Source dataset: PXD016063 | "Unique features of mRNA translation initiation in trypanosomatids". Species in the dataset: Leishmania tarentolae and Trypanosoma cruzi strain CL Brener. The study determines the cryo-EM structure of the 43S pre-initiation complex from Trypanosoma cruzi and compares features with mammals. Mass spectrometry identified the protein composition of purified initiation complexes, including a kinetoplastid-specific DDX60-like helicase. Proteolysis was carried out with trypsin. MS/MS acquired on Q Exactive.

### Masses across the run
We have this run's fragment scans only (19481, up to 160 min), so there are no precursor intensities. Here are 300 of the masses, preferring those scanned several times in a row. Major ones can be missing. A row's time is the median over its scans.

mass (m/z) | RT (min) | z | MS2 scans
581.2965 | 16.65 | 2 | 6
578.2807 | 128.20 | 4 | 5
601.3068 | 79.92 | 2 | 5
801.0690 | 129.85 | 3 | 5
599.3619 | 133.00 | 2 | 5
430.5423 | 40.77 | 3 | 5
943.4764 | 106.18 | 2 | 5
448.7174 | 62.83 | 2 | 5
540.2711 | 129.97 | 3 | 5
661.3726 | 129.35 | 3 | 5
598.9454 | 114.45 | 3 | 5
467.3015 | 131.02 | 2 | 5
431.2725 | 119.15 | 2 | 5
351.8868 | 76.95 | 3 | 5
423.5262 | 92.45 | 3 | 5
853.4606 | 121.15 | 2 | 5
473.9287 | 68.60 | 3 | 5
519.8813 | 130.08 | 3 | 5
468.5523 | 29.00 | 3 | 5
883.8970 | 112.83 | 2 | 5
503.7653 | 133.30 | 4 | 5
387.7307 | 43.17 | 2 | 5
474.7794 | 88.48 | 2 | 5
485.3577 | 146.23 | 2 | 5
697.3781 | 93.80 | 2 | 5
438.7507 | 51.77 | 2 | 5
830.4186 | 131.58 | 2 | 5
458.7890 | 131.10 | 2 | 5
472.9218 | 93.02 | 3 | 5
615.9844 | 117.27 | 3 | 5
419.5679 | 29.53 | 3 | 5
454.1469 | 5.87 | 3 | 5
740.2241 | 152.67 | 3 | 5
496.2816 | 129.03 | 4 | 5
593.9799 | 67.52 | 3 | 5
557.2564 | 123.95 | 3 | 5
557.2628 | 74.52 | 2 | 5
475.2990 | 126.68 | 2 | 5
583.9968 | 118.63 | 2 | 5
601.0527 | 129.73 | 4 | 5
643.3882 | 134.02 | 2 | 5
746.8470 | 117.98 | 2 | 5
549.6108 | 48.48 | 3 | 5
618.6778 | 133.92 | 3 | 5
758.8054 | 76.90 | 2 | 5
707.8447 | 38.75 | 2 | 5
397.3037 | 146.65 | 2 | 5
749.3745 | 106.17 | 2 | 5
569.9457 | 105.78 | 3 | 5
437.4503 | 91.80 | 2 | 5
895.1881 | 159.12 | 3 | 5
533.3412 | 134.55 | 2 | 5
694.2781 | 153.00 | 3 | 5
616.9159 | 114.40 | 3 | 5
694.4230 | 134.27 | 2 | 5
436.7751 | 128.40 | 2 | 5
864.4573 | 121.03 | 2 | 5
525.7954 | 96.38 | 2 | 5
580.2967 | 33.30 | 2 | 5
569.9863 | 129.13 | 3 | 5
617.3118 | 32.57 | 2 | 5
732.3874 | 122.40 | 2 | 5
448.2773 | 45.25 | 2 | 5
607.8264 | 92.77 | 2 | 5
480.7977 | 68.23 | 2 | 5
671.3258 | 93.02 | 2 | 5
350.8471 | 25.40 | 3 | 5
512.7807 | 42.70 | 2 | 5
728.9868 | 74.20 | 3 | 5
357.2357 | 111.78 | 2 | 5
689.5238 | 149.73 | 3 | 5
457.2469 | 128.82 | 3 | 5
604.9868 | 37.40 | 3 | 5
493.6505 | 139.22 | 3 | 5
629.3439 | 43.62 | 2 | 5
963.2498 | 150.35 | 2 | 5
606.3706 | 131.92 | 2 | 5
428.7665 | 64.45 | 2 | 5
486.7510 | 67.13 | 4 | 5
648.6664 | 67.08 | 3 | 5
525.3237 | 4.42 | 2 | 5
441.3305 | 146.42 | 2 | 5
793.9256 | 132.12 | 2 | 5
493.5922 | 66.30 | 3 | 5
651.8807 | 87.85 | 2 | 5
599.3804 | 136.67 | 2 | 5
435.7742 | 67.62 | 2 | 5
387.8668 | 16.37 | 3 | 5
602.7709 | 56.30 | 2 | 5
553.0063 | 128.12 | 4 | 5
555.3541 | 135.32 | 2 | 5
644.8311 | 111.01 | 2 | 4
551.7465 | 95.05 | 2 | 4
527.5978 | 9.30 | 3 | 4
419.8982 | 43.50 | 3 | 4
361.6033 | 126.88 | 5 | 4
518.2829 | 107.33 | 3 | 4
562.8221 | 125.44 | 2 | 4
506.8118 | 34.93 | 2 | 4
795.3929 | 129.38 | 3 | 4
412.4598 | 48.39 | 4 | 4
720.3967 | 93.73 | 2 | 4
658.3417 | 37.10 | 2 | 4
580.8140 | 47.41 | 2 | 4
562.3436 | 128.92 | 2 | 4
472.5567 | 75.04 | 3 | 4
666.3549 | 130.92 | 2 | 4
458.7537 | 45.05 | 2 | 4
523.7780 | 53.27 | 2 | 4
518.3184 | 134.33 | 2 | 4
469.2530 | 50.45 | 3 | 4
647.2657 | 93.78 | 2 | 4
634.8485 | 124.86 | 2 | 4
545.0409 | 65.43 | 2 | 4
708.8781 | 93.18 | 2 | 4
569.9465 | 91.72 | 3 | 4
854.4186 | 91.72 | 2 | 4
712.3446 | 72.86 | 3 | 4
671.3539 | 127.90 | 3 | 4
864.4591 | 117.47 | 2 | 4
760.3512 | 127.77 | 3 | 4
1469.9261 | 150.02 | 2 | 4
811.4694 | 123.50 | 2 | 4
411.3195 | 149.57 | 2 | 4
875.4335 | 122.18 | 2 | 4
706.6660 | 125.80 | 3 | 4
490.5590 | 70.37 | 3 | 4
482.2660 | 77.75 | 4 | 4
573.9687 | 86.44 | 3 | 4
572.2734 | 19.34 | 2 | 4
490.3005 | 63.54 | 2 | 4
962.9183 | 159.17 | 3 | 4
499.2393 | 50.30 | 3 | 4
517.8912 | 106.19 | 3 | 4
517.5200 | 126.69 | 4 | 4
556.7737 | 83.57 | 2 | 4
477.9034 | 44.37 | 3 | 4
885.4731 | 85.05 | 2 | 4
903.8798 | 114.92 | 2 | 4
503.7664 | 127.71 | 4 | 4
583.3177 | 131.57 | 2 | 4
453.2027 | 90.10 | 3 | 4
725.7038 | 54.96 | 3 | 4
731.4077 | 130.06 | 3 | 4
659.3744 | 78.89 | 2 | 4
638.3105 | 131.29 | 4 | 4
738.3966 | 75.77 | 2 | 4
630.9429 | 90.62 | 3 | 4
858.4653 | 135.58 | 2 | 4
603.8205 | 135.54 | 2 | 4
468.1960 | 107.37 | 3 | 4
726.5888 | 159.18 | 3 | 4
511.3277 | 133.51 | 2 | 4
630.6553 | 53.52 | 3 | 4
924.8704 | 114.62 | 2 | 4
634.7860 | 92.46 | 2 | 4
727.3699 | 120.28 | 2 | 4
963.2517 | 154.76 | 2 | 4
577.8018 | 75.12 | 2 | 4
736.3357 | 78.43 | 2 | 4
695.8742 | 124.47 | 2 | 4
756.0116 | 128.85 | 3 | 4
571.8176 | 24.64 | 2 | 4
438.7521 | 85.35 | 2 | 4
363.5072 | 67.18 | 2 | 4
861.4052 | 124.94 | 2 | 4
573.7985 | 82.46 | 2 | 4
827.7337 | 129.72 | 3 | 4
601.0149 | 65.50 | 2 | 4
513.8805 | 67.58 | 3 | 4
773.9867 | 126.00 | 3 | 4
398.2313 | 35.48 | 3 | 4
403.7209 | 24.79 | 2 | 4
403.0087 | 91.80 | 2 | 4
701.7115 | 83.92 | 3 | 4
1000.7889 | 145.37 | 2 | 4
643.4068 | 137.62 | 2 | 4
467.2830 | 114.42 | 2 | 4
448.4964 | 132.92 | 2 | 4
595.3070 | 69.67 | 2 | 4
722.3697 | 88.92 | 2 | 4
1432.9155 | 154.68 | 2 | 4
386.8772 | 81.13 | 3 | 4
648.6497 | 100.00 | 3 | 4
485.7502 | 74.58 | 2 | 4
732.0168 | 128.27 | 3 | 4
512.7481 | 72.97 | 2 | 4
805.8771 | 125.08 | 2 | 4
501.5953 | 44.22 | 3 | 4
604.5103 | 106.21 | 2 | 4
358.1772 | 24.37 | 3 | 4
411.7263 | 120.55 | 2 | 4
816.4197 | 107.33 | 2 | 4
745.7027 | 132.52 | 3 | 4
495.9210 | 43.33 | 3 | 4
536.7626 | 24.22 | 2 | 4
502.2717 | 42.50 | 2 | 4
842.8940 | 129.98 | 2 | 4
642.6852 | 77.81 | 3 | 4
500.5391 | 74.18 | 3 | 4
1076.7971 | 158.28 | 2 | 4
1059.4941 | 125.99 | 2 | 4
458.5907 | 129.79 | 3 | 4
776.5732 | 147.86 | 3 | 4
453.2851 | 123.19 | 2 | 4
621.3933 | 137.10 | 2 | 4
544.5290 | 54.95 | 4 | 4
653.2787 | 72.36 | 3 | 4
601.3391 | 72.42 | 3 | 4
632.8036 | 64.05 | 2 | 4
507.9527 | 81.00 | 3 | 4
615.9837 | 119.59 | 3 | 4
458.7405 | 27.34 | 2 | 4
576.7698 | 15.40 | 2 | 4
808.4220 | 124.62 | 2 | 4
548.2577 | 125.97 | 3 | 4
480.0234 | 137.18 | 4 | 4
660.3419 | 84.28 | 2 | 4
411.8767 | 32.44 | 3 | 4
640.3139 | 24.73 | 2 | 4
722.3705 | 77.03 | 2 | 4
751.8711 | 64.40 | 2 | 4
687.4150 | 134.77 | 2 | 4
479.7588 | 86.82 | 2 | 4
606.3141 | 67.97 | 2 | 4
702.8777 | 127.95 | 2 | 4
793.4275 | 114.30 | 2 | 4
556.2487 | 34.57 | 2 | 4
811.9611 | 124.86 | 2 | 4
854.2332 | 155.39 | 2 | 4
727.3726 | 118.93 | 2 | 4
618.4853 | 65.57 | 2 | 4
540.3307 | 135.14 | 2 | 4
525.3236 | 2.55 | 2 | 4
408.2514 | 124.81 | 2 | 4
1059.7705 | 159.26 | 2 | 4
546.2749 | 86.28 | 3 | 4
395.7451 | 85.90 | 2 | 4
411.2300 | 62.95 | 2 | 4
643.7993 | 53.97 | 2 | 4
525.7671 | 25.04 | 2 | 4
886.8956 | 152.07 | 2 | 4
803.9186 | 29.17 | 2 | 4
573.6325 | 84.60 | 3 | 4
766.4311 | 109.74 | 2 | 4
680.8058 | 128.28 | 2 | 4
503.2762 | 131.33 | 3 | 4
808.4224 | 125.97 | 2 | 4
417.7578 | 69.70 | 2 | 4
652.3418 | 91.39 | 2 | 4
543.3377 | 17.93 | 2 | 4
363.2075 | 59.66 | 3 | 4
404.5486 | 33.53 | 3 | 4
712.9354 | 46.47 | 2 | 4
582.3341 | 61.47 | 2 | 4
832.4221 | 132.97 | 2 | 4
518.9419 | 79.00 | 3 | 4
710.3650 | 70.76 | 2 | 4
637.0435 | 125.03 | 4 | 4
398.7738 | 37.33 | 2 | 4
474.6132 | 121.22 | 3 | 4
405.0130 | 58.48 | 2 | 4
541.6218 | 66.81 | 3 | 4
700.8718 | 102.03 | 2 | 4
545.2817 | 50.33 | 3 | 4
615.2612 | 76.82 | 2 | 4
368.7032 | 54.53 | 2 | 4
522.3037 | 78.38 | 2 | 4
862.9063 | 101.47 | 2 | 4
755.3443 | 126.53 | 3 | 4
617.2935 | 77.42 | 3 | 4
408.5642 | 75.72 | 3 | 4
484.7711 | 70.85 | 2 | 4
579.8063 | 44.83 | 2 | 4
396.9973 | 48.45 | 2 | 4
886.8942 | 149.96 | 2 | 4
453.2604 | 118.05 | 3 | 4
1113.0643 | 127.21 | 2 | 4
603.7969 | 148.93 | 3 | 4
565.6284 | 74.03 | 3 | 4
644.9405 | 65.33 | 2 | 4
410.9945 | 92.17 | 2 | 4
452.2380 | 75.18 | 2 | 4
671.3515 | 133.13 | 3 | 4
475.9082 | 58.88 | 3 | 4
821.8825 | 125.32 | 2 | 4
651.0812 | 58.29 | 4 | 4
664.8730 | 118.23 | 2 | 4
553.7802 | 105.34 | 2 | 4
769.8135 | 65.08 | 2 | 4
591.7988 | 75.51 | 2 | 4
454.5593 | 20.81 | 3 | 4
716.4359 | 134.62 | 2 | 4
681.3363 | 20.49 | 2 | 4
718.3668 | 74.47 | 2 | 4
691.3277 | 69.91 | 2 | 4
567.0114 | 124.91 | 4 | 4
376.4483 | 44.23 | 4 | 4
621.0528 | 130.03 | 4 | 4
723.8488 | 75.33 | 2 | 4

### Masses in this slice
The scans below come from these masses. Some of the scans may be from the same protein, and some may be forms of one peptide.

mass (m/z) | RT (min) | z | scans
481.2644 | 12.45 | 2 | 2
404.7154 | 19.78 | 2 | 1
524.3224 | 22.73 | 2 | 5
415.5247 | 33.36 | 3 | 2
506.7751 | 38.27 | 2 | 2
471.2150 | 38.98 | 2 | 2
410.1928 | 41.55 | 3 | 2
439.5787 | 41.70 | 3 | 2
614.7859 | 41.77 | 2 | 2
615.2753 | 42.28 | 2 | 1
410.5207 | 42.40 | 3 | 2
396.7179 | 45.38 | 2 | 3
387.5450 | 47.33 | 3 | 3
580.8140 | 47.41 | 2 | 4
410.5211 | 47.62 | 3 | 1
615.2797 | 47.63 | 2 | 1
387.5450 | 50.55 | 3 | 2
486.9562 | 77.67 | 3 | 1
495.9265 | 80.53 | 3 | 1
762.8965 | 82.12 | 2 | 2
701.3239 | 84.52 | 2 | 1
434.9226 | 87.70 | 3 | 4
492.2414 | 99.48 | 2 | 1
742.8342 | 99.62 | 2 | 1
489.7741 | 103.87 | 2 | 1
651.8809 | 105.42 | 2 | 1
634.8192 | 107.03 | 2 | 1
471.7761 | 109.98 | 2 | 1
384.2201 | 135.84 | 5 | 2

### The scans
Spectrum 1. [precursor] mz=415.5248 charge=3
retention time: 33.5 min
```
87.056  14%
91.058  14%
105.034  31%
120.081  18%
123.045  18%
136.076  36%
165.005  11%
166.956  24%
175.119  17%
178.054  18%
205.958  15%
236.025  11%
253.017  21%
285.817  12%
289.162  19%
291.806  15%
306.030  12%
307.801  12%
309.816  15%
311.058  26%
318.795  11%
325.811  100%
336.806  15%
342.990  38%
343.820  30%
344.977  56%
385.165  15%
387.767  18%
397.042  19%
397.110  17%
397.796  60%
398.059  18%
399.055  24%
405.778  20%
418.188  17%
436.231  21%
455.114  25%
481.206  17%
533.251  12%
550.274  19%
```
Annotated peaks:
  175.12 y1 +R
  289.16 y2 +N
  436.23 y3 +F
  550.27 y4 +N
  418.19 b3 +M[Oxidation]RN
  533.25 y4-NH3
  87.06 imm N
  120.08 imm F
  136.08 imm Y
Top candidate: M[Oxidation]RNYNNFNR 0.99
From: Small ribosomal subunit protein uS4 (Tc00.1047053508543.30, Q4DSJ7, Trypanosoma cruzi)

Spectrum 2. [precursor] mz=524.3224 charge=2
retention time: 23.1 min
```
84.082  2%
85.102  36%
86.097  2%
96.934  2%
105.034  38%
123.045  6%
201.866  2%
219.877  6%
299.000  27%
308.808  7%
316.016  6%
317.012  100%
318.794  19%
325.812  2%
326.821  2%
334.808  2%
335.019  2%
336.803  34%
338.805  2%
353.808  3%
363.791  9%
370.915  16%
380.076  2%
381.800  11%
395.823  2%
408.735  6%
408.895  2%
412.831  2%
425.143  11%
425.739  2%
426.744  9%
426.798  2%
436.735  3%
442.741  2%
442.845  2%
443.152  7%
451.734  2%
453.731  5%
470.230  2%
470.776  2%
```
Annotated peaks: -
Top candidate: unassigned

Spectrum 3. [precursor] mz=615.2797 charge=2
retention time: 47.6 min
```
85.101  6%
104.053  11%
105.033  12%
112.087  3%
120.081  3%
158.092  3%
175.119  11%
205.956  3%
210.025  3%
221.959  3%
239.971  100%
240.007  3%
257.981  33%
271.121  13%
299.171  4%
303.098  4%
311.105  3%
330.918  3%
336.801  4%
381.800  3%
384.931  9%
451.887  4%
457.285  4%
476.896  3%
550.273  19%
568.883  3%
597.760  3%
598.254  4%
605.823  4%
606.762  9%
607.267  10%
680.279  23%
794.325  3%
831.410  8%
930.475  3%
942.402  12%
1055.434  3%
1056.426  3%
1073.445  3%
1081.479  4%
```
Annotated peaks:
  175.12 y1 +R
  550.27 y4 +NFN
  942.40 y7 +NYN[Deamidated]
  680.28 b5
  794.33 b6 +N
  1055.43 b8 +FN
  158.09 y1-NH3
  1081.48 y8-NH3
  271.12 b2-NH3
  606.76 prec-NH3(2+)
  104.05 imm M
  112.09 imm R-NH3
  120.08 imm F
  607.27 prec-NH3(2+) iso1
Top candidate: MRNYN[Deamidated]NFNR 0.95
From: Small ribosomal subunit protein uS4 (Tc00.1047053508543.30, Q4DSJ7, Trypanosoma cruzi)

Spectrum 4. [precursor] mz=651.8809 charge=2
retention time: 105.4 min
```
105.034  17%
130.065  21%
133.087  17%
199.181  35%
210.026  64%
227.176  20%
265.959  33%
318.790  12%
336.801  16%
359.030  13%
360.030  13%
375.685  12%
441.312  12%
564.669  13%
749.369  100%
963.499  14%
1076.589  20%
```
Annotated peaks:
  749.37 y6
  963.50 y8 +TL
  1076.59 y9 +L
  227.18 b2 +LL
  441.31 b4 +LT
  199.18 a2
Top candidate: LLLTLPENHPR 0.90
From: Small ribosomal subunit protein uS4 (Tc00.1047053508543.30, Q4DSJ7, Trypanosoma cruzi)

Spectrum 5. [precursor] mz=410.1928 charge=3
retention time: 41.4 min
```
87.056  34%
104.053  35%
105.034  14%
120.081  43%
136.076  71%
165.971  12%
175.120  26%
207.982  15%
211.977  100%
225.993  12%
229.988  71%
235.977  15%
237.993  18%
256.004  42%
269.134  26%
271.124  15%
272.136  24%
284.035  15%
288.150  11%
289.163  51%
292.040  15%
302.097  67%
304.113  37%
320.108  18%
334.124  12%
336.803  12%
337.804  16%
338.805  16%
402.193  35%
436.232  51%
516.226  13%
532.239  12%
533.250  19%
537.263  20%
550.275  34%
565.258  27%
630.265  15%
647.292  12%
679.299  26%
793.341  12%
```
Relative to scan 3, this peptide measures about 0.99 Da lighter. Recurring here: scan 3's y1 and y4. Shifted by that mass: that scan's b5 to 679.30, b6 to 793.34.
Annotated peaks:
  175.12 y1 +R
  289.16 y2 +N
  436.23 y3 +F
  550.28 y4 +N
  288.15 b2 +MR
  402.19 b3 +N
  565.26 b4 +Y
  679.30 b5 +N
  793.34 b6 +N
  272.14 y2-NH3
  533.25 y4-NH3
  647.29 y5-NH3
  271.12 b2-NH3
  537.26 a4
  87.06 imm N
  104.05 imm M
  120.08 imm F
  136.08 imm Y
Top candidate: MRNYNNFNR 0.99
From: Small ribosomal subunit protein uS4 (Tc00.1047053508543.30, Q4DSJ7, Trypanosoma cruzi)

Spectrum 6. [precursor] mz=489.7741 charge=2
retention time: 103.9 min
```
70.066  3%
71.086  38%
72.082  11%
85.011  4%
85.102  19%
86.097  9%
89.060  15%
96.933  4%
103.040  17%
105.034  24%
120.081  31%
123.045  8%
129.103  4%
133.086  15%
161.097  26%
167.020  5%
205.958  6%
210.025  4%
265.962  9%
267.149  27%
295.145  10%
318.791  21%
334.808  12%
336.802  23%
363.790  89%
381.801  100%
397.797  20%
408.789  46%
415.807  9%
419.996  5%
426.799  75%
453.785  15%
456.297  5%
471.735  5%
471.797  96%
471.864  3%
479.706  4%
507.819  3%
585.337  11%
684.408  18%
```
Annotated peaks:
  456.30 y4
  585.34 y5 +E
  684.41 y6 +V
  295.15 b2 +FF
  267.15 a2
  70.07 imm P
  72.08 imm V
  86.10 imm L/I
  120.08 imm F
Top candidate: FFVEALPR 0.90
From: RRP12 HEAT domain-containing protein (Tc00.1047053504153.170, Q4E2R6, Trypanosoma cruzi)

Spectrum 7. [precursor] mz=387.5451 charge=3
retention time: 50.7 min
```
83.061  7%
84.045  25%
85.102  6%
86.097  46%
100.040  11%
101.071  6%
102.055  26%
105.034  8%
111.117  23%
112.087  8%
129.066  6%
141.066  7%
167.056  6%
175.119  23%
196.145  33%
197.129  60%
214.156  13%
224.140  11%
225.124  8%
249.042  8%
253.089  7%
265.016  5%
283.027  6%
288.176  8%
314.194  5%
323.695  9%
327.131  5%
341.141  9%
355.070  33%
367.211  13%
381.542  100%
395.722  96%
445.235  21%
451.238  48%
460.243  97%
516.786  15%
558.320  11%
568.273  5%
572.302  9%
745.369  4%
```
Annotated peaks:
  175.12 y1 +R
  288.18 y4(2+) +IMR
  323.70 y5(2+) +A
  367.21 y6(2+) +S
  395.72 y7(2+) +G
  460.24 y8(2+) +E
  516.79 y9(2+) +L
  314.19 y2-NH3
  445.24 y3-NH3
  558.32 y4-NH3
  451.24 y8-H2O(2+)
  224.14 b2-H2O
  225.12 b2-NH3
  568.27 b6-H2O
  101.07 a1
  214.16 a2
  381.54 prec-H2O(3+)
  84.05 imm E-H2O
  86.10 imm L/I
  102.06 imm E
  112.09 imm R-NH3
Top candidate: QLEGSAIMRR 0.99
From: Small ribosomal subunit protein uS4 (Tc00.1047053508543.30, Q4DSJ7, Trypanosoma cruzi)

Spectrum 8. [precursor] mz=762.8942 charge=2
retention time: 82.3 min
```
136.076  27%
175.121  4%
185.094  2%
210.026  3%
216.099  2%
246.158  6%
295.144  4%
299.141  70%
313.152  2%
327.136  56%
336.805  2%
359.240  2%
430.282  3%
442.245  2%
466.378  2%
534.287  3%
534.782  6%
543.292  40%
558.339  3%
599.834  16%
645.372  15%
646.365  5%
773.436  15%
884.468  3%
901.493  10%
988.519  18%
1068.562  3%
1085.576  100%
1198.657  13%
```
Annotated peaks:
  175.12 y1 +R
  246.16 y2 +A
  359.24 y3 +L
  430.28 y4 +A
  558.34 y5 +Q
  645.37 y6 +S
  773.44 y7 +Q
  901.49 y8 +Q
  988.52 y9 +S
  1085.58 y10 +P
  543.29 y10(2+)
  1198.66 y11 +L
  599.83 y11(2+)
  327.14 b2 +YY
  884.47 y8-NH3
  442.25 y8-H2O(2+)
  1068.56 y10-NH3
  534.29 y10-H2O(2+)
  534.78 y10-NH3(2+)
  299.14 a2
  185.09 int. PS
  216.10 int. SQ
  295.14 int. PSQ-H2O
  313.15 int. PSQ
  136.08 imm Y
Top candidate: YYLPSQQSQALAR 0.99
From: Uncharacterized protein (Tc00.1047053508323.110, Q4DFL1, Trypanosoma cruzi)

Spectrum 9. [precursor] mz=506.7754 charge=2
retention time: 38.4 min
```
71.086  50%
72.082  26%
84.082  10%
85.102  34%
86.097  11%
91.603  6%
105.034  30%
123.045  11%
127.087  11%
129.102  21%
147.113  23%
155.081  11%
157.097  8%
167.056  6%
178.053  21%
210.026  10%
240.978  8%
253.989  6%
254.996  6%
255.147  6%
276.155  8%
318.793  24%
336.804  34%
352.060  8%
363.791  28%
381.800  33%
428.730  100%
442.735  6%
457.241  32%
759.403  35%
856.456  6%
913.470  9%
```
Annotated peaks:
  147.11 y1 +K
  276.16 y2 +E
  759.40 y7
  856.46 y8 +P
  428.73 y8(2+)
  913.47 y9 +G
  457.24 y9(2+)
  157.10 b2 +VG
  129.10 a2
  127.09 int. GP-CO
  155.08 int. GP
  72.08 imm V
  84.08 imm K-NH3
  86.10 imm L/I
Top candidate: VGPGANQIEK 0.99
From: RRP12 HEAT domain-containing protein (Tc00.1047053504153.170, Q4E2R6, Trypanosoma cruzi)

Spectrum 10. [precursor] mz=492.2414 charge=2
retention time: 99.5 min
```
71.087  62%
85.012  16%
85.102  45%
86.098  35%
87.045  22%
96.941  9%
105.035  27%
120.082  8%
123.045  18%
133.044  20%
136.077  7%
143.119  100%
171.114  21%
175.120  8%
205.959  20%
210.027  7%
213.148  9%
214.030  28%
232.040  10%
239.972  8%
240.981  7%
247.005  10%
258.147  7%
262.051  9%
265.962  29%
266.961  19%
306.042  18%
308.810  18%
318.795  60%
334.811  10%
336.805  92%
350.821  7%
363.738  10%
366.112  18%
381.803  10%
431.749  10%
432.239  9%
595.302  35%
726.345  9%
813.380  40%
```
Annotated peaks:
  175.12 y1 +R
  432.24 y3 +WA
  595.30 y4 +Y
  726.35 y5 +M
  813.38 y6 +S
  171.11 b2 +GI
  258.15 b3 +S
  143.12 a2
  86.10 imm L/I
  136.08 imm Y
Top candidate: GISMYWAR 0.99
From: Uncharacterized protein (Tc00.1047053511733.20, Q4D6R3, Trypanosoma cruzi)

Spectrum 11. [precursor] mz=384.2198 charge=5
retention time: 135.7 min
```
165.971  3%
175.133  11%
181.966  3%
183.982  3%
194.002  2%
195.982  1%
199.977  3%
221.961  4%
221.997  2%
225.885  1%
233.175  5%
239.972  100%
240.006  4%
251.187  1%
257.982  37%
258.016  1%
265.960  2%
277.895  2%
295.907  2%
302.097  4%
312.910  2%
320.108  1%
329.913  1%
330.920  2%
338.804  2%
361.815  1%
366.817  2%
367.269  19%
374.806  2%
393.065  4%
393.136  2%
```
Annotated peaks: -
Top candidate: not identified

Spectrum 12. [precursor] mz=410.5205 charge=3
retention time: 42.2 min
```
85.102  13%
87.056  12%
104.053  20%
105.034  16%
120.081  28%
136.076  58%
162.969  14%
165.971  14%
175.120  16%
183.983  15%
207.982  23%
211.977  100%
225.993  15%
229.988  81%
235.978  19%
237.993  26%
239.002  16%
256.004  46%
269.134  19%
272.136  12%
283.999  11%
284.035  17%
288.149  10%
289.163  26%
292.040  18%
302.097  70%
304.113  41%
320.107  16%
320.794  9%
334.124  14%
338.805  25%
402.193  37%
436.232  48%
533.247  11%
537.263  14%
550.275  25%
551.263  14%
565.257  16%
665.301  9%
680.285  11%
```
Same neutral mass as scan 3, at another charge, but 5 min earlier. Recurring here: that scan's b5, y1 and y4.
Annotated peaks:
  175.12 y1 +R
  289.16 y2 +N
  436.23 y3 +F
  550.28 y4 +N
  665.30 y5 +N[Deamidated]
  288.15 b2 +MR
  402.19 b3 +N
  565.26 b4 +Y
  680.29 b5 +N[Deamidated]
  272.14 y2-NH3
  533.25 y4-NH3
  537.26 a4
  87.06 imm N
  104.05 imm M
  120.08 imm F
  136.08 imm Y
Top candidate: MRNYN[Deamidated]NFNR 0.95
From: Small ribosomal subunit protein uS4 (Tc00.1047053508543.30, Q4DSJ7, Trypanosoma cruzi)

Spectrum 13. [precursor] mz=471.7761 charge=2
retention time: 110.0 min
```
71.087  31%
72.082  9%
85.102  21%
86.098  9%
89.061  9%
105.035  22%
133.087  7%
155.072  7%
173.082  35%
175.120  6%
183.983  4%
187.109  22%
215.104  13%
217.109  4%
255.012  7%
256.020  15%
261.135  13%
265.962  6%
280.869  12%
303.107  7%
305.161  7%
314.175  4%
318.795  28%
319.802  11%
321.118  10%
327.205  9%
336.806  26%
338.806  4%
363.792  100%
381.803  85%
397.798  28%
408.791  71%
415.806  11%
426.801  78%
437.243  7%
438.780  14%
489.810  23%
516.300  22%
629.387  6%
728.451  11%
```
Annotated peaks:
  175.12 y1 +R
  516.30 y4 +PLM
  629.39 y5 +I
  728.45 y6 +V
  215.10 b2 +DV
  314.18 b3 +V
  187.11 a2
  72.08 imm V
  86.10 imm L/I
Top candidate: DVVIPLMR 0.90
From: Uncharacterized protein (Tc00.1047053511733.20, Q4D6R3, Trypanosoma cruzi)

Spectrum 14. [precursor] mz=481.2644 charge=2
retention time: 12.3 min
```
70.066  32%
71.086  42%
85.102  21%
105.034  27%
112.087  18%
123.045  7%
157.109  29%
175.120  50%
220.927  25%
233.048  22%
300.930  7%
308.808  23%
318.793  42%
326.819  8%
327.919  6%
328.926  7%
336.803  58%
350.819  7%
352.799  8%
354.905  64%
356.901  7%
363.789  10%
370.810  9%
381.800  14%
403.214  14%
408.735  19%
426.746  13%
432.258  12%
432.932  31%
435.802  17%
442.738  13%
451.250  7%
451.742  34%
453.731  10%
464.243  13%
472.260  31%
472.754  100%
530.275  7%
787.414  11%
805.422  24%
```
Annotated peaks:
  175.12 y1 +R
  432.26 y3 +KE
  805.42 y6 +PFE
  403.21 y6(2+)
  530.28 b4
  787.41 b6 +KE
  157.11 y1-H2O
  472.26 prec-H2O(2+)
  472.75 prec-NH3(2+)
  70.07 imm P
  112.09 imm R-NH3
Top candidate: RPFEKER 0.65
From: Small ribosomal subunit protein uS4 (Tc00.1047053508543.30, Q4DSJ7, Trypanosoma cruzi), if the peptide is right

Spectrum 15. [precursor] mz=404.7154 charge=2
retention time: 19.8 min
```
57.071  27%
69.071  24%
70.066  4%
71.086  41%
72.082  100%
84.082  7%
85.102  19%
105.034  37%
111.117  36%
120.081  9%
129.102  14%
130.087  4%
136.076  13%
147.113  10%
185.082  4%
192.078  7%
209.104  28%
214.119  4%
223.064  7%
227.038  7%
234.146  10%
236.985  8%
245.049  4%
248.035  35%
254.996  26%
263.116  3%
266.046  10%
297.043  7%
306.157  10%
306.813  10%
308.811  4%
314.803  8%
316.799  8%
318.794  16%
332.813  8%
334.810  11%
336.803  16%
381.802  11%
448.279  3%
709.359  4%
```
Annotated peaks:
  147.11 y1 +K
  234.15 y2 +S
  448.28 y4 +TL
  709.36 y6 +NM[Oxidation]
  214.12 b2 +VN
  129.10 y1-H2O
  130.09 y1-NH3
  72.08 imm V
  84.08 imm K-NH3
Top candidate: VNM[Oxidation]TLSK 0.99
From: Small ribosomal subunit protein uS4 (Tc00.1047053508543.30, Q4DSJ7, Trypanosoma cruzi)

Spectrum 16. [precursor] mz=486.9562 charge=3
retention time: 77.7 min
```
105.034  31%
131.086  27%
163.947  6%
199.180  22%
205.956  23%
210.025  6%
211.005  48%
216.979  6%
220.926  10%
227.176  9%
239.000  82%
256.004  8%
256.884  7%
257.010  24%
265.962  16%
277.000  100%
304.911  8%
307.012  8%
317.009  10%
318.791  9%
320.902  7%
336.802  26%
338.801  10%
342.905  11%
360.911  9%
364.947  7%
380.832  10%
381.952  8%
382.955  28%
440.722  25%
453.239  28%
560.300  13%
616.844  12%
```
Annotated peaks:
  453.24 y7(2+)
  560.30 y9(2+) +TL
  616.84 y10(2+) +L
  227.18 b2 +LL
  199.18 a2
Top candidate: LLLTLPENHPRR 0.70
From: Small ribosomal subunit protein uS4 (Tc00.1047053508543.30, Q4DSJ7, Trypanosoma cruzi), if the peptide is right

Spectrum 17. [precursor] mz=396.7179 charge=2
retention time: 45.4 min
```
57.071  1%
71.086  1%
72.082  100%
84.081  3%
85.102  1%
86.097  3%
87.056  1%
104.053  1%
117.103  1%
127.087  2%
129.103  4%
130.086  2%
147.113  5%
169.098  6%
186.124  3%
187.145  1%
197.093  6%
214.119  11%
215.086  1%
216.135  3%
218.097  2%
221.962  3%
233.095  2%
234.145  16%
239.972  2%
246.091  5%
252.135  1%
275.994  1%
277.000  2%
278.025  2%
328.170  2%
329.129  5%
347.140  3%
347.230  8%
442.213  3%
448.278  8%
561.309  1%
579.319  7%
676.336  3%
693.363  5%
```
Relative to scan 15, this peptide measures about 16.00 Da lighter. Recurring here: that scan's b2, y1, y2 and y4. Shifted by that mass: scan 15's y6 to 693.36.
Annotated peaks:
  147.11 y1 +K
  234.15 y2 +S
  347.23 y3 +L
  448.28 y4 +T
  579.32 y5 +M
  693.36 y6 +N
  214.12 b2 +VN
  129.10 y1-H2O
  130.09 y1-NH3
  216.14 y2-H2O
  561.31 y5-H2O
  676.34 y6-NH3
  197.09 b2-NH3
  186.12 a2
  215.09 int. MT-H2O
  218.10 int. NM-CO
  233.10 int. MT
  246.09 int. NM
  329.13 int. NMT-H2O
  347.14 int. NMT
  72.08 imm V
  84.08 imm K-NH3
  86.10 imm L/I
  87.06 imm N
  104.05 imm M
Top candidate: VNMTLSK 0.99
From: Small ribosomal subunit protein uS4 (Tc00.1047053508543.30, Q4DSJ7, Trypanosoma cruzi)

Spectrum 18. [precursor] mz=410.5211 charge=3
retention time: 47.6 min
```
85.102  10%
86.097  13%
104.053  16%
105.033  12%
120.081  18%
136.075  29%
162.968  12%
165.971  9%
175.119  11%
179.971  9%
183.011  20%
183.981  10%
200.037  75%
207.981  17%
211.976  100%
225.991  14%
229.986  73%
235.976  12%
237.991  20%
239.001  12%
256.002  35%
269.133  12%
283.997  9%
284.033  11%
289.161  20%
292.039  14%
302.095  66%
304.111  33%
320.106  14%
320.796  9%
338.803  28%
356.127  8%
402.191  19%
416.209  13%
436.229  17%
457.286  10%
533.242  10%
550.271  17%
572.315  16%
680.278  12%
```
The same precursor as scan 12, but 5 min later. Recurring here: scan 12's b3, b5, y1, y2, y3 and y4.
Annotated peaks:
  175.12 y1 +R
  289.16 y2 +N
  436.23 y3 +F
  550.27 y4 +N
  402.19 b3 +MRN
  680.28 b5 +YN[Deamidated]
  533.24 y4-NH3
  104.05 imm M
  120.08 imm F
  136.08 imm Y
Top candidate: MRNYN[Deamidated]NFNR 0.85; else MRN[Deamidated]YNNFNR 0.10
The doubt is over which residue is modified.
From: Small ribosomal subunit protein uS4 (Tc00.1047053508543.30, Q4DSJ7, Trypanosoma cruzi)

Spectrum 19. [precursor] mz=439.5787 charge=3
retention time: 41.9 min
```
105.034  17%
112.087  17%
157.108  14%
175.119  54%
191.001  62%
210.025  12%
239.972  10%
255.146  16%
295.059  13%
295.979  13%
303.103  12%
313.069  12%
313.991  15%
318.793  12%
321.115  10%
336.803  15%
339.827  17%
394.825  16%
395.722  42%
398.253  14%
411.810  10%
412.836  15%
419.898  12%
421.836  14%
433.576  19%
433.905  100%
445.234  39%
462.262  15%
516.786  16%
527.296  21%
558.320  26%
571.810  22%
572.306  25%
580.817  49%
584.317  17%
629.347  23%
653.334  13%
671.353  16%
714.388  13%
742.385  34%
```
Compared with scan 7, this peptide measures about 156.10 Da heavier. Shared peaks include scan 7's y1, y7(2+) and y9(2+).
Annotated peaks:
  175.12 y1 +R
  462.26 y3 +MR
  395.72 y7(2+)
  516.79 y9(2+) +LE
  580.82 y10(2+) +Q
  398.25 b3 +RQL
  527.30 b4 +E
  584.32 b5 +G
  671.35 b6 +S
  742.39 b7 +A
  571.81 b10(2+) +IMR
  157.11 y1-H2O
  445.23 y3-NH3
  558.32 y4-NH3
  572.31 y10-NH3(2+)
  255.15 b4-H2O(2+)
  653.33 b6-H2O
  714.39 a7
  433.58 prec-H2O(3+)
  433.91 prec-NH3(3+)
  112.09 imm R-NH3
Top candidate: RQLEGSAIMRR 0.99
From: Small ribosomal subunit protein uS4 (Tc00.1047053508543.30, Q4DSJ7, Trypanosoma cruzi)

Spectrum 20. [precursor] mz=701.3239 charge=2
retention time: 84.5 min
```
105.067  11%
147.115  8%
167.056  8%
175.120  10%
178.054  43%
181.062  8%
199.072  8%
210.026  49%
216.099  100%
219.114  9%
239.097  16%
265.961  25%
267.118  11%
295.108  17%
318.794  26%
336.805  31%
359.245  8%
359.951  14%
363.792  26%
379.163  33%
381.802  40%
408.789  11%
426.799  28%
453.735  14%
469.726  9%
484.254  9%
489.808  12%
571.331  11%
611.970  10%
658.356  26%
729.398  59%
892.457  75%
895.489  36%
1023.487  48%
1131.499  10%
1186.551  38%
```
Annotated peaks:
  175.12 y1 +R
  359.25 y3 +LA
  571.33 y5 +PD
  658.36 y6 +S
  729.40 y7 +A
  892.46 y8 +Y
  1023.49 y9 +M
  1186.55 y10 +Y
  216.10 b2 +SQ
  379.16 b3 +Y
  199.07 b2-NH3
Top candidate: SQYMYASPDLAR 0.99
From: Uncharacterized protein (Tc00.1047053511733.20, Q4D6R3, Trypanosoma cruzi)

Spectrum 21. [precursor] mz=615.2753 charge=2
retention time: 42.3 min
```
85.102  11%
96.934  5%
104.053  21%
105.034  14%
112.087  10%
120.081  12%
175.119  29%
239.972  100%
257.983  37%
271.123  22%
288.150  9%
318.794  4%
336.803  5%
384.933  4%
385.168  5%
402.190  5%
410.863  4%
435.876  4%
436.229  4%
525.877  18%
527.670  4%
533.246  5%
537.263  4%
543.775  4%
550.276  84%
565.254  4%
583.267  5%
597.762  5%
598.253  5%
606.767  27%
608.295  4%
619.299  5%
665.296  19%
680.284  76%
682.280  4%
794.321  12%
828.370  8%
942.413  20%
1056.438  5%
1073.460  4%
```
The same neutral mass as scan 12, at another charge and at about the same time. The peaks in common include that scan's b2, b3, b4, b5, y1, y3, y4 and y5.
Annotated peaks:
  175.12 y1 +R
  436.23 y3 +FN
  550.28 y4 +N
  665.30 y5 +N[Deamidated]
  828.37 y6 +Y
  942.41 y7 +N
  288.15 b2 +MR
  402.19 b3 +N
  565.25 b4 +Y
  680.28 b5 +N[Deamidated]
  794.32 b6 +N
  533.25 y4-NH3
  271.12 b2-NH3
  385.17 b3-NH3
  537.26 a4
  606.77 prec-NH3(2+)
  104.05 imm M
  112.09 imm R-NH3
  120.08 imm F
Top candidate: MRNYN[Deamidated]NFNR 0.99
From: Small ribosomal subunit protein uS4 (Tc00.1047053508543.30, Q4DSJ7, Trypanosoma cruzi)

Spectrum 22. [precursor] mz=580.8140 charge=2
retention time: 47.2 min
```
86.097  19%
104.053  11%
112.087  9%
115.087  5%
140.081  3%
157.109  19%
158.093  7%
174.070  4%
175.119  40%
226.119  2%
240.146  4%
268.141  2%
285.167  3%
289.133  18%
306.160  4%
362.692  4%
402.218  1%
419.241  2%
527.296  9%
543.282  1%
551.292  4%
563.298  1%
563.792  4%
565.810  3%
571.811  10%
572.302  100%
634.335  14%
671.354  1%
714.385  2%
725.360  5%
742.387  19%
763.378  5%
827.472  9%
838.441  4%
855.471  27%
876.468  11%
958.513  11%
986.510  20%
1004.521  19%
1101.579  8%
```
Relative to scan 19, the neutral mass is about 156.10 Da lighter. The peaks in common include that scan's b4, b6, b7 and y1. Shifted by that mass: that scan's y3 to 306.16 (y2 here).
Annotated peaks:
  175.12 y1 +R
  306.16 y2 +M
  419.24 y3 +I
  634.34 y6 +GSA
  763.38 y7 +E
  876.47 y8 +L
  1004.52 y9 +Q
  285.17 b2 +RQ
  527.30 b4 +LE
  671.35 b6 +GS
  742.39 b7 +A
  855.47 b8 +I
  986.51 b9 +M
  157.11 y1-H2O
  158.09 y1-NH3
  289.13 y2-NH3
  402.22 y3-NH3
  268.14 b2-NH3
  725.36 b7-NH3
  362.69 b7-H2O(2+)
  838.44 b8-NH3
  827.47 a8
  958.51 a9
  571.81 prec-H2O(2+)
  572.30 prec-NH3(2+)
  86.10 imm L/I
  104.05 imm M
  112.09 imm R-NH3
Top candidate: RQLEGSAIMR 0.99
From: Small ribosomal subunit protein uS4 (Tc00.1047053508543.30, Q4DSJ7, Trypanosoma cruzi)

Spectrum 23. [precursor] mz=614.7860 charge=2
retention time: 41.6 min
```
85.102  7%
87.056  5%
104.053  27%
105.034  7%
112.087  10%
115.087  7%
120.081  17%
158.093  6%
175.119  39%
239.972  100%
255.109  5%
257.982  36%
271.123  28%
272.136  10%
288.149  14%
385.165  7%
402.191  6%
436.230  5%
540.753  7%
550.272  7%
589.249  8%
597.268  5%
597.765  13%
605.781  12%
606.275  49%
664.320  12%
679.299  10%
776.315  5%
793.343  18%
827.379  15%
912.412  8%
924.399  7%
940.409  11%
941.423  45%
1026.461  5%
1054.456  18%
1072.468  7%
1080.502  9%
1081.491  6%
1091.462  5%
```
The same neutral mass as scan 5, in a different charge state and at about the same time. Shared peaks include scan 5's b2, b3, b5, b6, y1, y3 and y4.
Annotated peaks:
  175.12 y1 +R
  436.23 y3 +FN
  550.27 y4 +N
  664.32 y5 +N
  827.38 y6 +Y
  941.42 y7 +N
  288.15 b2 +MR
  402.19 b3 +N
  679.30 b5 +YN
  793.34 b6 +N
  940.41 b7 +F
  1054.46 b8 +N
  158.09 y1-NH3
  272.14 y2-NH3
  924.40 y7-NH3
  1080.50 y8-NH3
  540.75 y8-NH3(2+)
  271.12 b2-NH3
  385.17 b3-NH3
  776.32 b6-NH3
  912.41 a7
  1026.46 a8
  605.78 prec-H2O(2+)
  606.28 prec-NH3(2+)
  87.06 imm N
  104.05 imm M
  112.09 imm R-NH3
  120.08 imm F
Top candidate: MRNYNNFNR 0.99
From: Small ribosomal subunit protein uS4 (Tc00.1047053508543.30, Q4DSJ7, Trypanosoma cruzi)

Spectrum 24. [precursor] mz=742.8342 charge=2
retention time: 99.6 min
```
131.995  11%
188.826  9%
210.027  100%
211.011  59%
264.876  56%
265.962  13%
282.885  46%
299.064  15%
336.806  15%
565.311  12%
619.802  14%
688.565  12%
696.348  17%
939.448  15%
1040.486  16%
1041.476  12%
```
Annotated peaks:
  565.31 y5
  696.35 y6 +M
  939.45 y8 +NE
  1040.49 y9 +T
  619.80 y11(2+) +PT
Top candidate: MDPTTNEMGSVFR 0.90
From: Uncharacterized protein (Tc00.1047053508323.110, Q4DFL1, Trypanosoma cruzi)

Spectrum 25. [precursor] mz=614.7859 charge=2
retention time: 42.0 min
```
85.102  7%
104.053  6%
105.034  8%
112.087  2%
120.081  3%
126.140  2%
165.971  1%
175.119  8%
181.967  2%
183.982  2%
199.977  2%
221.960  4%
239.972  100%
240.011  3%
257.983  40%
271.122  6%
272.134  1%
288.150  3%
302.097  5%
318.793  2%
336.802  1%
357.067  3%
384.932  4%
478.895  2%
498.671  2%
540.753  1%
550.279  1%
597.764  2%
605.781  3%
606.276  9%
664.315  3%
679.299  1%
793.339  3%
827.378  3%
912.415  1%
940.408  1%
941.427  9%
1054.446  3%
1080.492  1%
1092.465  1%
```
The same precursor as scan 23 and at about the same time. Recurring here: that scan's b6, b7, b8, y1, y4, y5, y6 and y7.
Annotated peaks:
  175.12 y1 +R
  550.28 y4 +NFN
  664.32 y5 +N
  827.38 y6 +Y
  941.43 y7 +N
  288.15 b2 +MR
  679.30 b5 +NYN
  793.34 b6 +N
  940.41 b7 +F
  1054.45 b8 +N
  272.13 y2-NH3
  1080.49 y8-NH3
  540.75 y8-NH3(2+)
  271.12 b2-NH3
  912.42 a7
  605.78 prec-H2O(2+)
  606.28 prec-NH3(2+)
  104.05 imm M
  112.09 imm R-NH3
  120.08 imm F
Top candidate: MRNYNNFNR 0.99
From: Small ribosomal subunit protein uS4 (Tc00.1047053508543.30, Q4DSJ7, Trypanosoma cruzi)

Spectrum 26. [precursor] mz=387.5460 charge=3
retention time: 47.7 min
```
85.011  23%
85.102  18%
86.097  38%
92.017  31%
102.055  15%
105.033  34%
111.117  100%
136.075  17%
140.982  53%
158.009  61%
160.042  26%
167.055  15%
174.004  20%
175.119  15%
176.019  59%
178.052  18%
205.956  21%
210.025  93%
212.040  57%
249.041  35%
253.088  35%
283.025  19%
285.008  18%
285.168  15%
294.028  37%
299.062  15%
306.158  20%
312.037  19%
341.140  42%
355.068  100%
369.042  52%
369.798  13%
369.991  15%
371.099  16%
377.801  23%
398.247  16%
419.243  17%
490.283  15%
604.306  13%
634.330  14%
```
Same neutral mass as scan 22, in a different charge state and at about the same time. The peaks in common include scan 22's b2, y1, y2, y3 and y6.
Annotated peaks:
  175.12 y1 +R
  306.16 y2 +M
  419.24 y3 +I
  490.28 y4 +A
  634.33 y6 +GS
  285.17 b2 +RQ
  398.25 b3 +L
  86.10 imm L/I
  102.06 imm E
Top candidate: RQLEGSAIMR 0.90
From: Small ribosomal subunit protein uS4 (Tc00.1047053508543.30, Q4DSJ7, Trypanosoma cruzi)

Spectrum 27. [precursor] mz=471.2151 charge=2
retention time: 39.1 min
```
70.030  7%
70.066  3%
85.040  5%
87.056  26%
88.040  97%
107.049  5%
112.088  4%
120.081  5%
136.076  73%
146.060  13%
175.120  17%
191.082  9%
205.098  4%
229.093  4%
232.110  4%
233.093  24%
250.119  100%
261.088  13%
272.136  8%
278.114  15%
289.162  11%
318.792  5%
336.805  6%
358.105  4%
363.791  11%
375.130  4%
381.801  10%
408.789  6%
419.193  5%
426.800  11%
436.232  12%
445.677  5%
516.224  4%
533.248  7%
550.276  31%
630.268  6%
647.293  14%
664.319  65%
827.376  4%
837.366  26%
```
Relative to scan 5, the neutral mass is about 287.14 Da lighter. The peaks in common include scan 5's y1, y2, y3 and y4. Moved by the same mass: that scan's b4 to 278.11 (b2 here).
Annotated peaks:
  175.12 y1 +R
  289.16 y2 +N
  436.23 y3 +F
  550.28 y4 +N
  664.32 y5 +N
  827.38 y6 +Y
  278.11 b2 +NY
  272.14 y2-NH3
  533.25 y4-NH3
  647.29 y5-NH3
  261.09 b2-NH3
  375.13 b3-NH3
  87.06 a1
  250.12 a2
  229.09 int. NN
  112.09 imm R-NH3
  120.08 imm F
  136.08 imm Y
Top candidate: NYNNFNR 0.99
From: Small ribosomal subunit protein uS4 (Tc00.1047053508543.30, Q4DSJ7, Trypanosoma cruzi)

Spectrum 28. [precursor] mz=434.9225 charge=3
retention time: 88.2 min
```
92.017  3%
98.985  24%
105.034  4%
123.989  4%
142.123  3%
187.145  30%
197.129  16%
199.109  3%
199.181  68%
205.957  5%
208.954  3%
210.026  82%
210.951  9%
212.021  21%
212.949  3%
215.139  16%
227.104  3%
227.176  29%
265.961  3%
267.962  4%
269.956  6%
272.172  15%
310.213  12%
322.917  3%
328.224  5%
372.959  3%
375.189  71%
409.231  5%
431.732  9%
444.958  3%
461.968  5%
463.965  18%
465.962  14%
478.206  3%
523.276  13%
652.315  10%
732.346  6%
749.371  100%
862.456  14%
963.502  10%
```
The same neutral mass as scan 4, in a different charge state, but 17 min earlier. The peaks in common include that scan's b2, y6 and y8.
Annotated peaks:
  272.17 y2 +PR
  409.23 y3 +H
  523.28 y4 +N
  652.32 y5 +E
  749.37 y6 +P
  375.19 y6(2+)
  862.46 y7 +L
  431.73 y7(2+)
  963.50 y8 +T
  227.18 b2 +LL
  732.35 y6-NH3
  199.18 a2
  187.15 int. LT-CO
  197.13 int. LT-H2O
  199.11 int. PE-CO
  215.14 int. LT
  227.10 int. PE
  310.21 int. LLT-H2O
  328.22 int. LLT
  478.21 int. PENH
Top candidate: LLLTLPENHPR 0.99
From: Small ribosomal subunit protein uS4 (Tc00.1047053508543.30, Q4DSJ7, Trypanosoma cruzi)

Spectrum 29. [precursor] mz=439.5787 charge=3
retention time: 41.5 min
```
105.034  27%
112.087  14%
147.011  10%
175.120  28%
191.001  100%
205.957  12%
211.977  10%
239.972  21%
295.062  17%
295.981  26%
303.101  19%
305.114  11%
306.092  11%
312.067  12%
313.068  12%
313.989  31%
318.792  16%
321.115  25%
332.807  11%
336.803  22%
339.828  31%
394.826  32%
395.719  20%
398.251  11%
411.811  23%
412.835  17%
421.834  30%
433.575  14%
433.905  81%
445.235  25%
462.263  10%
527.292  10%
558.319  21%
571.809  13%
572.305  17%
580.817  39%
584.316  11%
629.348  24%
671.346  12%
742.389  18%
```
Same precursor as scan 19 and at about the same time. Recurring here: scan 19's b5, b6, b7, b10(2+), y1, y3, y7(2+) and y10(2+).
Annotated peaks:
  175.12 y1 +R
  462.26 y3 +MR
  395.72 y7(2+)
  580.82 y10(2+) +QLE
  398.25 b3 +RQL
  527.29 b4 +E
  584.32 b5 +G
  671.35 b6 +S
  742.39 b7 +A
  571.81 b10(2+) +IMR
  445.24 y3-NH3
  558.32 y4-NH3
  629.35 y5-NH3
  572.31 y10-NH3(2+)
  433.58 prec-H2O(3+)
  433.91 prec-NH3(3+)
  112.09 imm R-NH3
Top candidate: RQLEGSAIMRR 0.99
From: Small ribosomal subunit protein uS4 (Tc00.1047053508543.30, Q4DSJ7, Trypanosoma cruzi)

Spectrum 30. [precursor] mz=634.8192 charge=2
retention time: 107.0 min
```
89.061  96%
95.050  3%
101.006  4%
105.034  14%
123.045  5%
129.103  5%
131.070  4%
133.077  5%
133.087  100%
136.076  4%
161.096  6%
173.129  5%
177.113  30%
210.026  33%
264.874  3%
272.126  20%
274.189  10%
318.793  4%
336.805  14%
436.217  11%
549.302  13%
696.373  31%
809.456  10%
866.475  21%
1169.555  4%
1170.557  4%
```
Annotated peaks:
  436.22 y4
  549.30 y5 +I
  696.37 y6 +F
  809.46 y7 +L
  866.48 y8 +G
  1169.56 y11 +GDM
  272.13 b3 +VGD
  129.10 a2
  1170.56 y11 iso1
Top candidate: VGDMGLFISSSR 0.99
From: Uncharacterized protein (Tc00.1047053508323.110, Q4DFL1, Trypanosoma cruzi)

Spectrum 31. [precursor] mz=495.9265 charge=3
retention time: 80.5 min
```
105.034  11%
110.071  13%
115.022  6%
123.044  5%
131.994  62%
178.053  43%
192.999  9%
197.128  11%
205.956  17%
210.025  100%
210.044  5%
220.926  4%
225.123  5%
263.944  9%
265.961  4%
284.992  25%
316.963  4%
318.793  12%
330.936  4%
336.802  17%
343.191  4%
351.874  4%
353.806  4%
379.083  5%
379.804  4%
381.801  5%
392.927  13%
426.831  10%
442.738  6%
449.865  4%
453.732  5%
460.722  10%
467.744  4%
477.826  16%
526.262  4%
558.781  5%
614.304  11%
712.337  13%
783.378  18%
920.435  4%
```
Annotated peaks:
  526.26 y4
  712.34 y5 +W
  783.38 y6 +A
  920.44 y7 +H
  460.72 y7(2+)
  558.78 y9(2+) +PV
  614.30 y10-NH3(2+)
  225.12 b2-NH3
  343.19 b6-H2O(2+)
  110.07 imm H
Top candidate: QLQPVHAWYSTR 0.90
From: Uncharacterized protein (Tc00.1047053511733.20, Q4D6R3, Trypanosoma cruzi)

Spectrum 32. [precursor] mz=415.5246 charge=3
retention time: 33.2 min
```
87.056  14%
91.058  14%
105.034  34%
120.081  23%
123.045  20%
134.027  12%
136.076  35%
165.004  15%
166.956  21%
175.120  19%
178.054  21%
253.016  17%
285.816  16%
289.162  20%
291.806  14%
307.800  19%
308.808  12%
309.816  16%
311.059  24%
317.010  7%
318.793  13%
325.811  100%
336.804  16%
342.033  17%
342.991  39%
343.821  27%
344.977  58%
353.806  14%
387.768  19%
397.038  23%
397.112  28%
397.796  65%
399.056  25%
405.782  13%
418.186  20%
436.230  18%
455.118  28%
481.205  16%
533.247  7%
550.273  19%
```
The same precursor as scan 1 and at about the same time. Shared peaks include that scan's b3, y1, y2, y3 and y4.
Annotated peaks:
  175.12 y1 +R
  289.16 y2 +N
  436.23 y3 +F
  550.27 y4 +N
  418.19 b3 +M[Oxidation]RN
  533.25 y4-NH3
  87.06 imm N
  120.08 imm F
  136.08 imm Y
Top candidate: M[Oxidation]RNYNNFNR 0.99
From: Small ribosomal subunit protein uS4 (Tc00.1047053508543.30, Q4DSJ7, Trypanosoma cruzi)

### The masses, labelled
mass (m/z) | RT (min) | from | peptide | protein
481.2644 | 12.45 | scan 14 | RPFEKER (uncertain) | Small ribosomal subunit protein uS4 (Q4DSJ7), if the peptide is right
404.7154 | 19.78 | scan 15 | VNM[Oxidation]TLSK | Small ribosomal subunit protein uS4 (Q4DSJ7)
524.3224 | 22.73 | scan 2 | not assigned | -
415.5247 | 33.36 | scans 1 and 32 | M[Oxidation]RNYNNFNR | Small ribosomal subunit protein uS4 (Q4DSJ7)
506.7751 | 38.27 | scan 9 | VGPGANQIEK | RRP12 HEAT domain-containing protein (Q4E2R6)
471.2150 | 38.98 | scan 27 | NYNNFNR | Small ribosomal subunit protein uS4 (Q4DSJ7)
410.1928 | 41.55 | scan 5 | MRNYNNFNR | Small ribosomal subunit protein uS4 (Q4DSJ7)
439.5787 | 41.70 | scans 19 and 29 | RQLEGSAIMRR | Small ribosomal subunit protein uS4 (Q4DSJ7)
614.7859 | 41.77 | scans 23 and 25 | MRNYNNFNR | Small ribosomal subunit protein uS4 (Q4DSJ7)
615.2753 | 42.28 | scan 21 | MRNYN[Deamidated]NFNR | Small ribosomal subunit protein uS4 (Q4DSJ7)
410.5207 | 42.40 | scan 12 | MRNYN[Deamidated]NFNR | Small ribosomal subunit protein uS4 (Q4DSJ7)
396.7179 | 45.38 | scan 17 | VNMTLSK | Small ribosomal subunit protein uS4 (Q4DSJ7)
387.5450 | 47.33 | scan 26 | RQLEGSAIMR | Small ribosomal subunit protein uS4 (Q4DSJ7)
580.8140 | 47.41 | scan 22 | RQLEGSAIMR | Small ribosomal subunit protein uS4 (Q4DSJ7)
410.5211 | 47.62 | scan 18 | MRNYN[Deamidated]NFNR (site uncertain) | Small ribosomal subunit protein uS4 (Q4DSJ7)
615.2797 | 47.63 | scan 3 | MRNYN[Deamidated]NFNR | Small ribosomal subunit protein uS4 (Q4DSJ7)
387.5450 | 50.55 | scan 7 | QLEGSAIMRR | Small ribosomal subunit protein uS4 (Q4DSJ7)
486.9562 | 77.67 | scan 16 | LLLTLPENHPRR (uncertain) | Small ribosomal subunit protein uS4 (Q4DSJ7), if the peptide is right
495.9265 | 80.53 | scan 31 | QLQPVHAWYSTR | Uncharacterized protein (Q4D6R3)
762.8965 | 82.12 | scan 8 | YYLPSQQSQALAR | Uncharacterized protein (Q4DFL1)
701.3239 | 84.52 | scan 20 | SQYMYASPDLAR | Uncharacterized protein (Q4D6R3)
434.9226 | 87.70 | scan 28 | LLLTLPENHPR | Small ribosomal subunit protein uS4 (Q4DSJ7)
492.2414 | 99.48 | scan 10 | GISMYWAR | Uncharacterized protein (Q4D6R3)
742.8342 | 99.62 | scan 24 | MDPTTNEMGSVFR | Uncharacterized protein (Q4DFL1)
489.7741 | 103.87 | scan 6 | FFVEALPR | RRP12 HEAT domain-containing protein (Q4E2R6)
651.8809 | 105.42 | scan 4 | LLLTLPENHPR | Small ribosomal subunit protein uS4 (Q4DSJ7)
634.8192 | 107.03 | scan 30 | VGDMGLFISSSR | Uncharacterized protein (Q4DFL1)
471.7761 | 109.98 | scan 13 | DVVIPLMR | Uncharacterized protein (Q4D6R3)
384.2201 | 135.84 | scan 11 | not assigned | -

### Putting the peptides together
- Scans 1, 3, 4, 5, 7, 12, 15, 17, 18, 19, 21, 22, 23, 25, 26, 27, 28, 29 and 32: 7 peptides of Small ribosomal subunit protein uS4 (Tc00.1047053508543.30, Q4DSJ7, Trypanosoma cruzi). These scans cover residues 1-9, 44-50 and 57-78 of its 190 residues. Scans 14 and 16 may belong here too.
- Scans 6 and 9: 2 peptides of RRP12 HEAT domain-containing protein (Tc00.1047053504153.170, Q4E2R6, Trypanosoma cruzi). These scans cover residues 242-249 and 1153-1162 of its 1251 residues.
- Scans 8, 24 and 30: 3 peptides of Uncharacterized protein (Tc00.1047053508323.110, Q4DFL1, Trypanosoma cruzi). These scans cover residues 389-401, 425-437 and 439-450 of its 455 residues.
- Scans 10, 13, 20 and 31: 4 peptides of Uncharacterized protein (Tc00.1047053511733.20, Q4D6R3, Trypanosoma cruzi). These scans cover residues 35-46, 276-283, 318-329 and 335-342 of its 440 residues.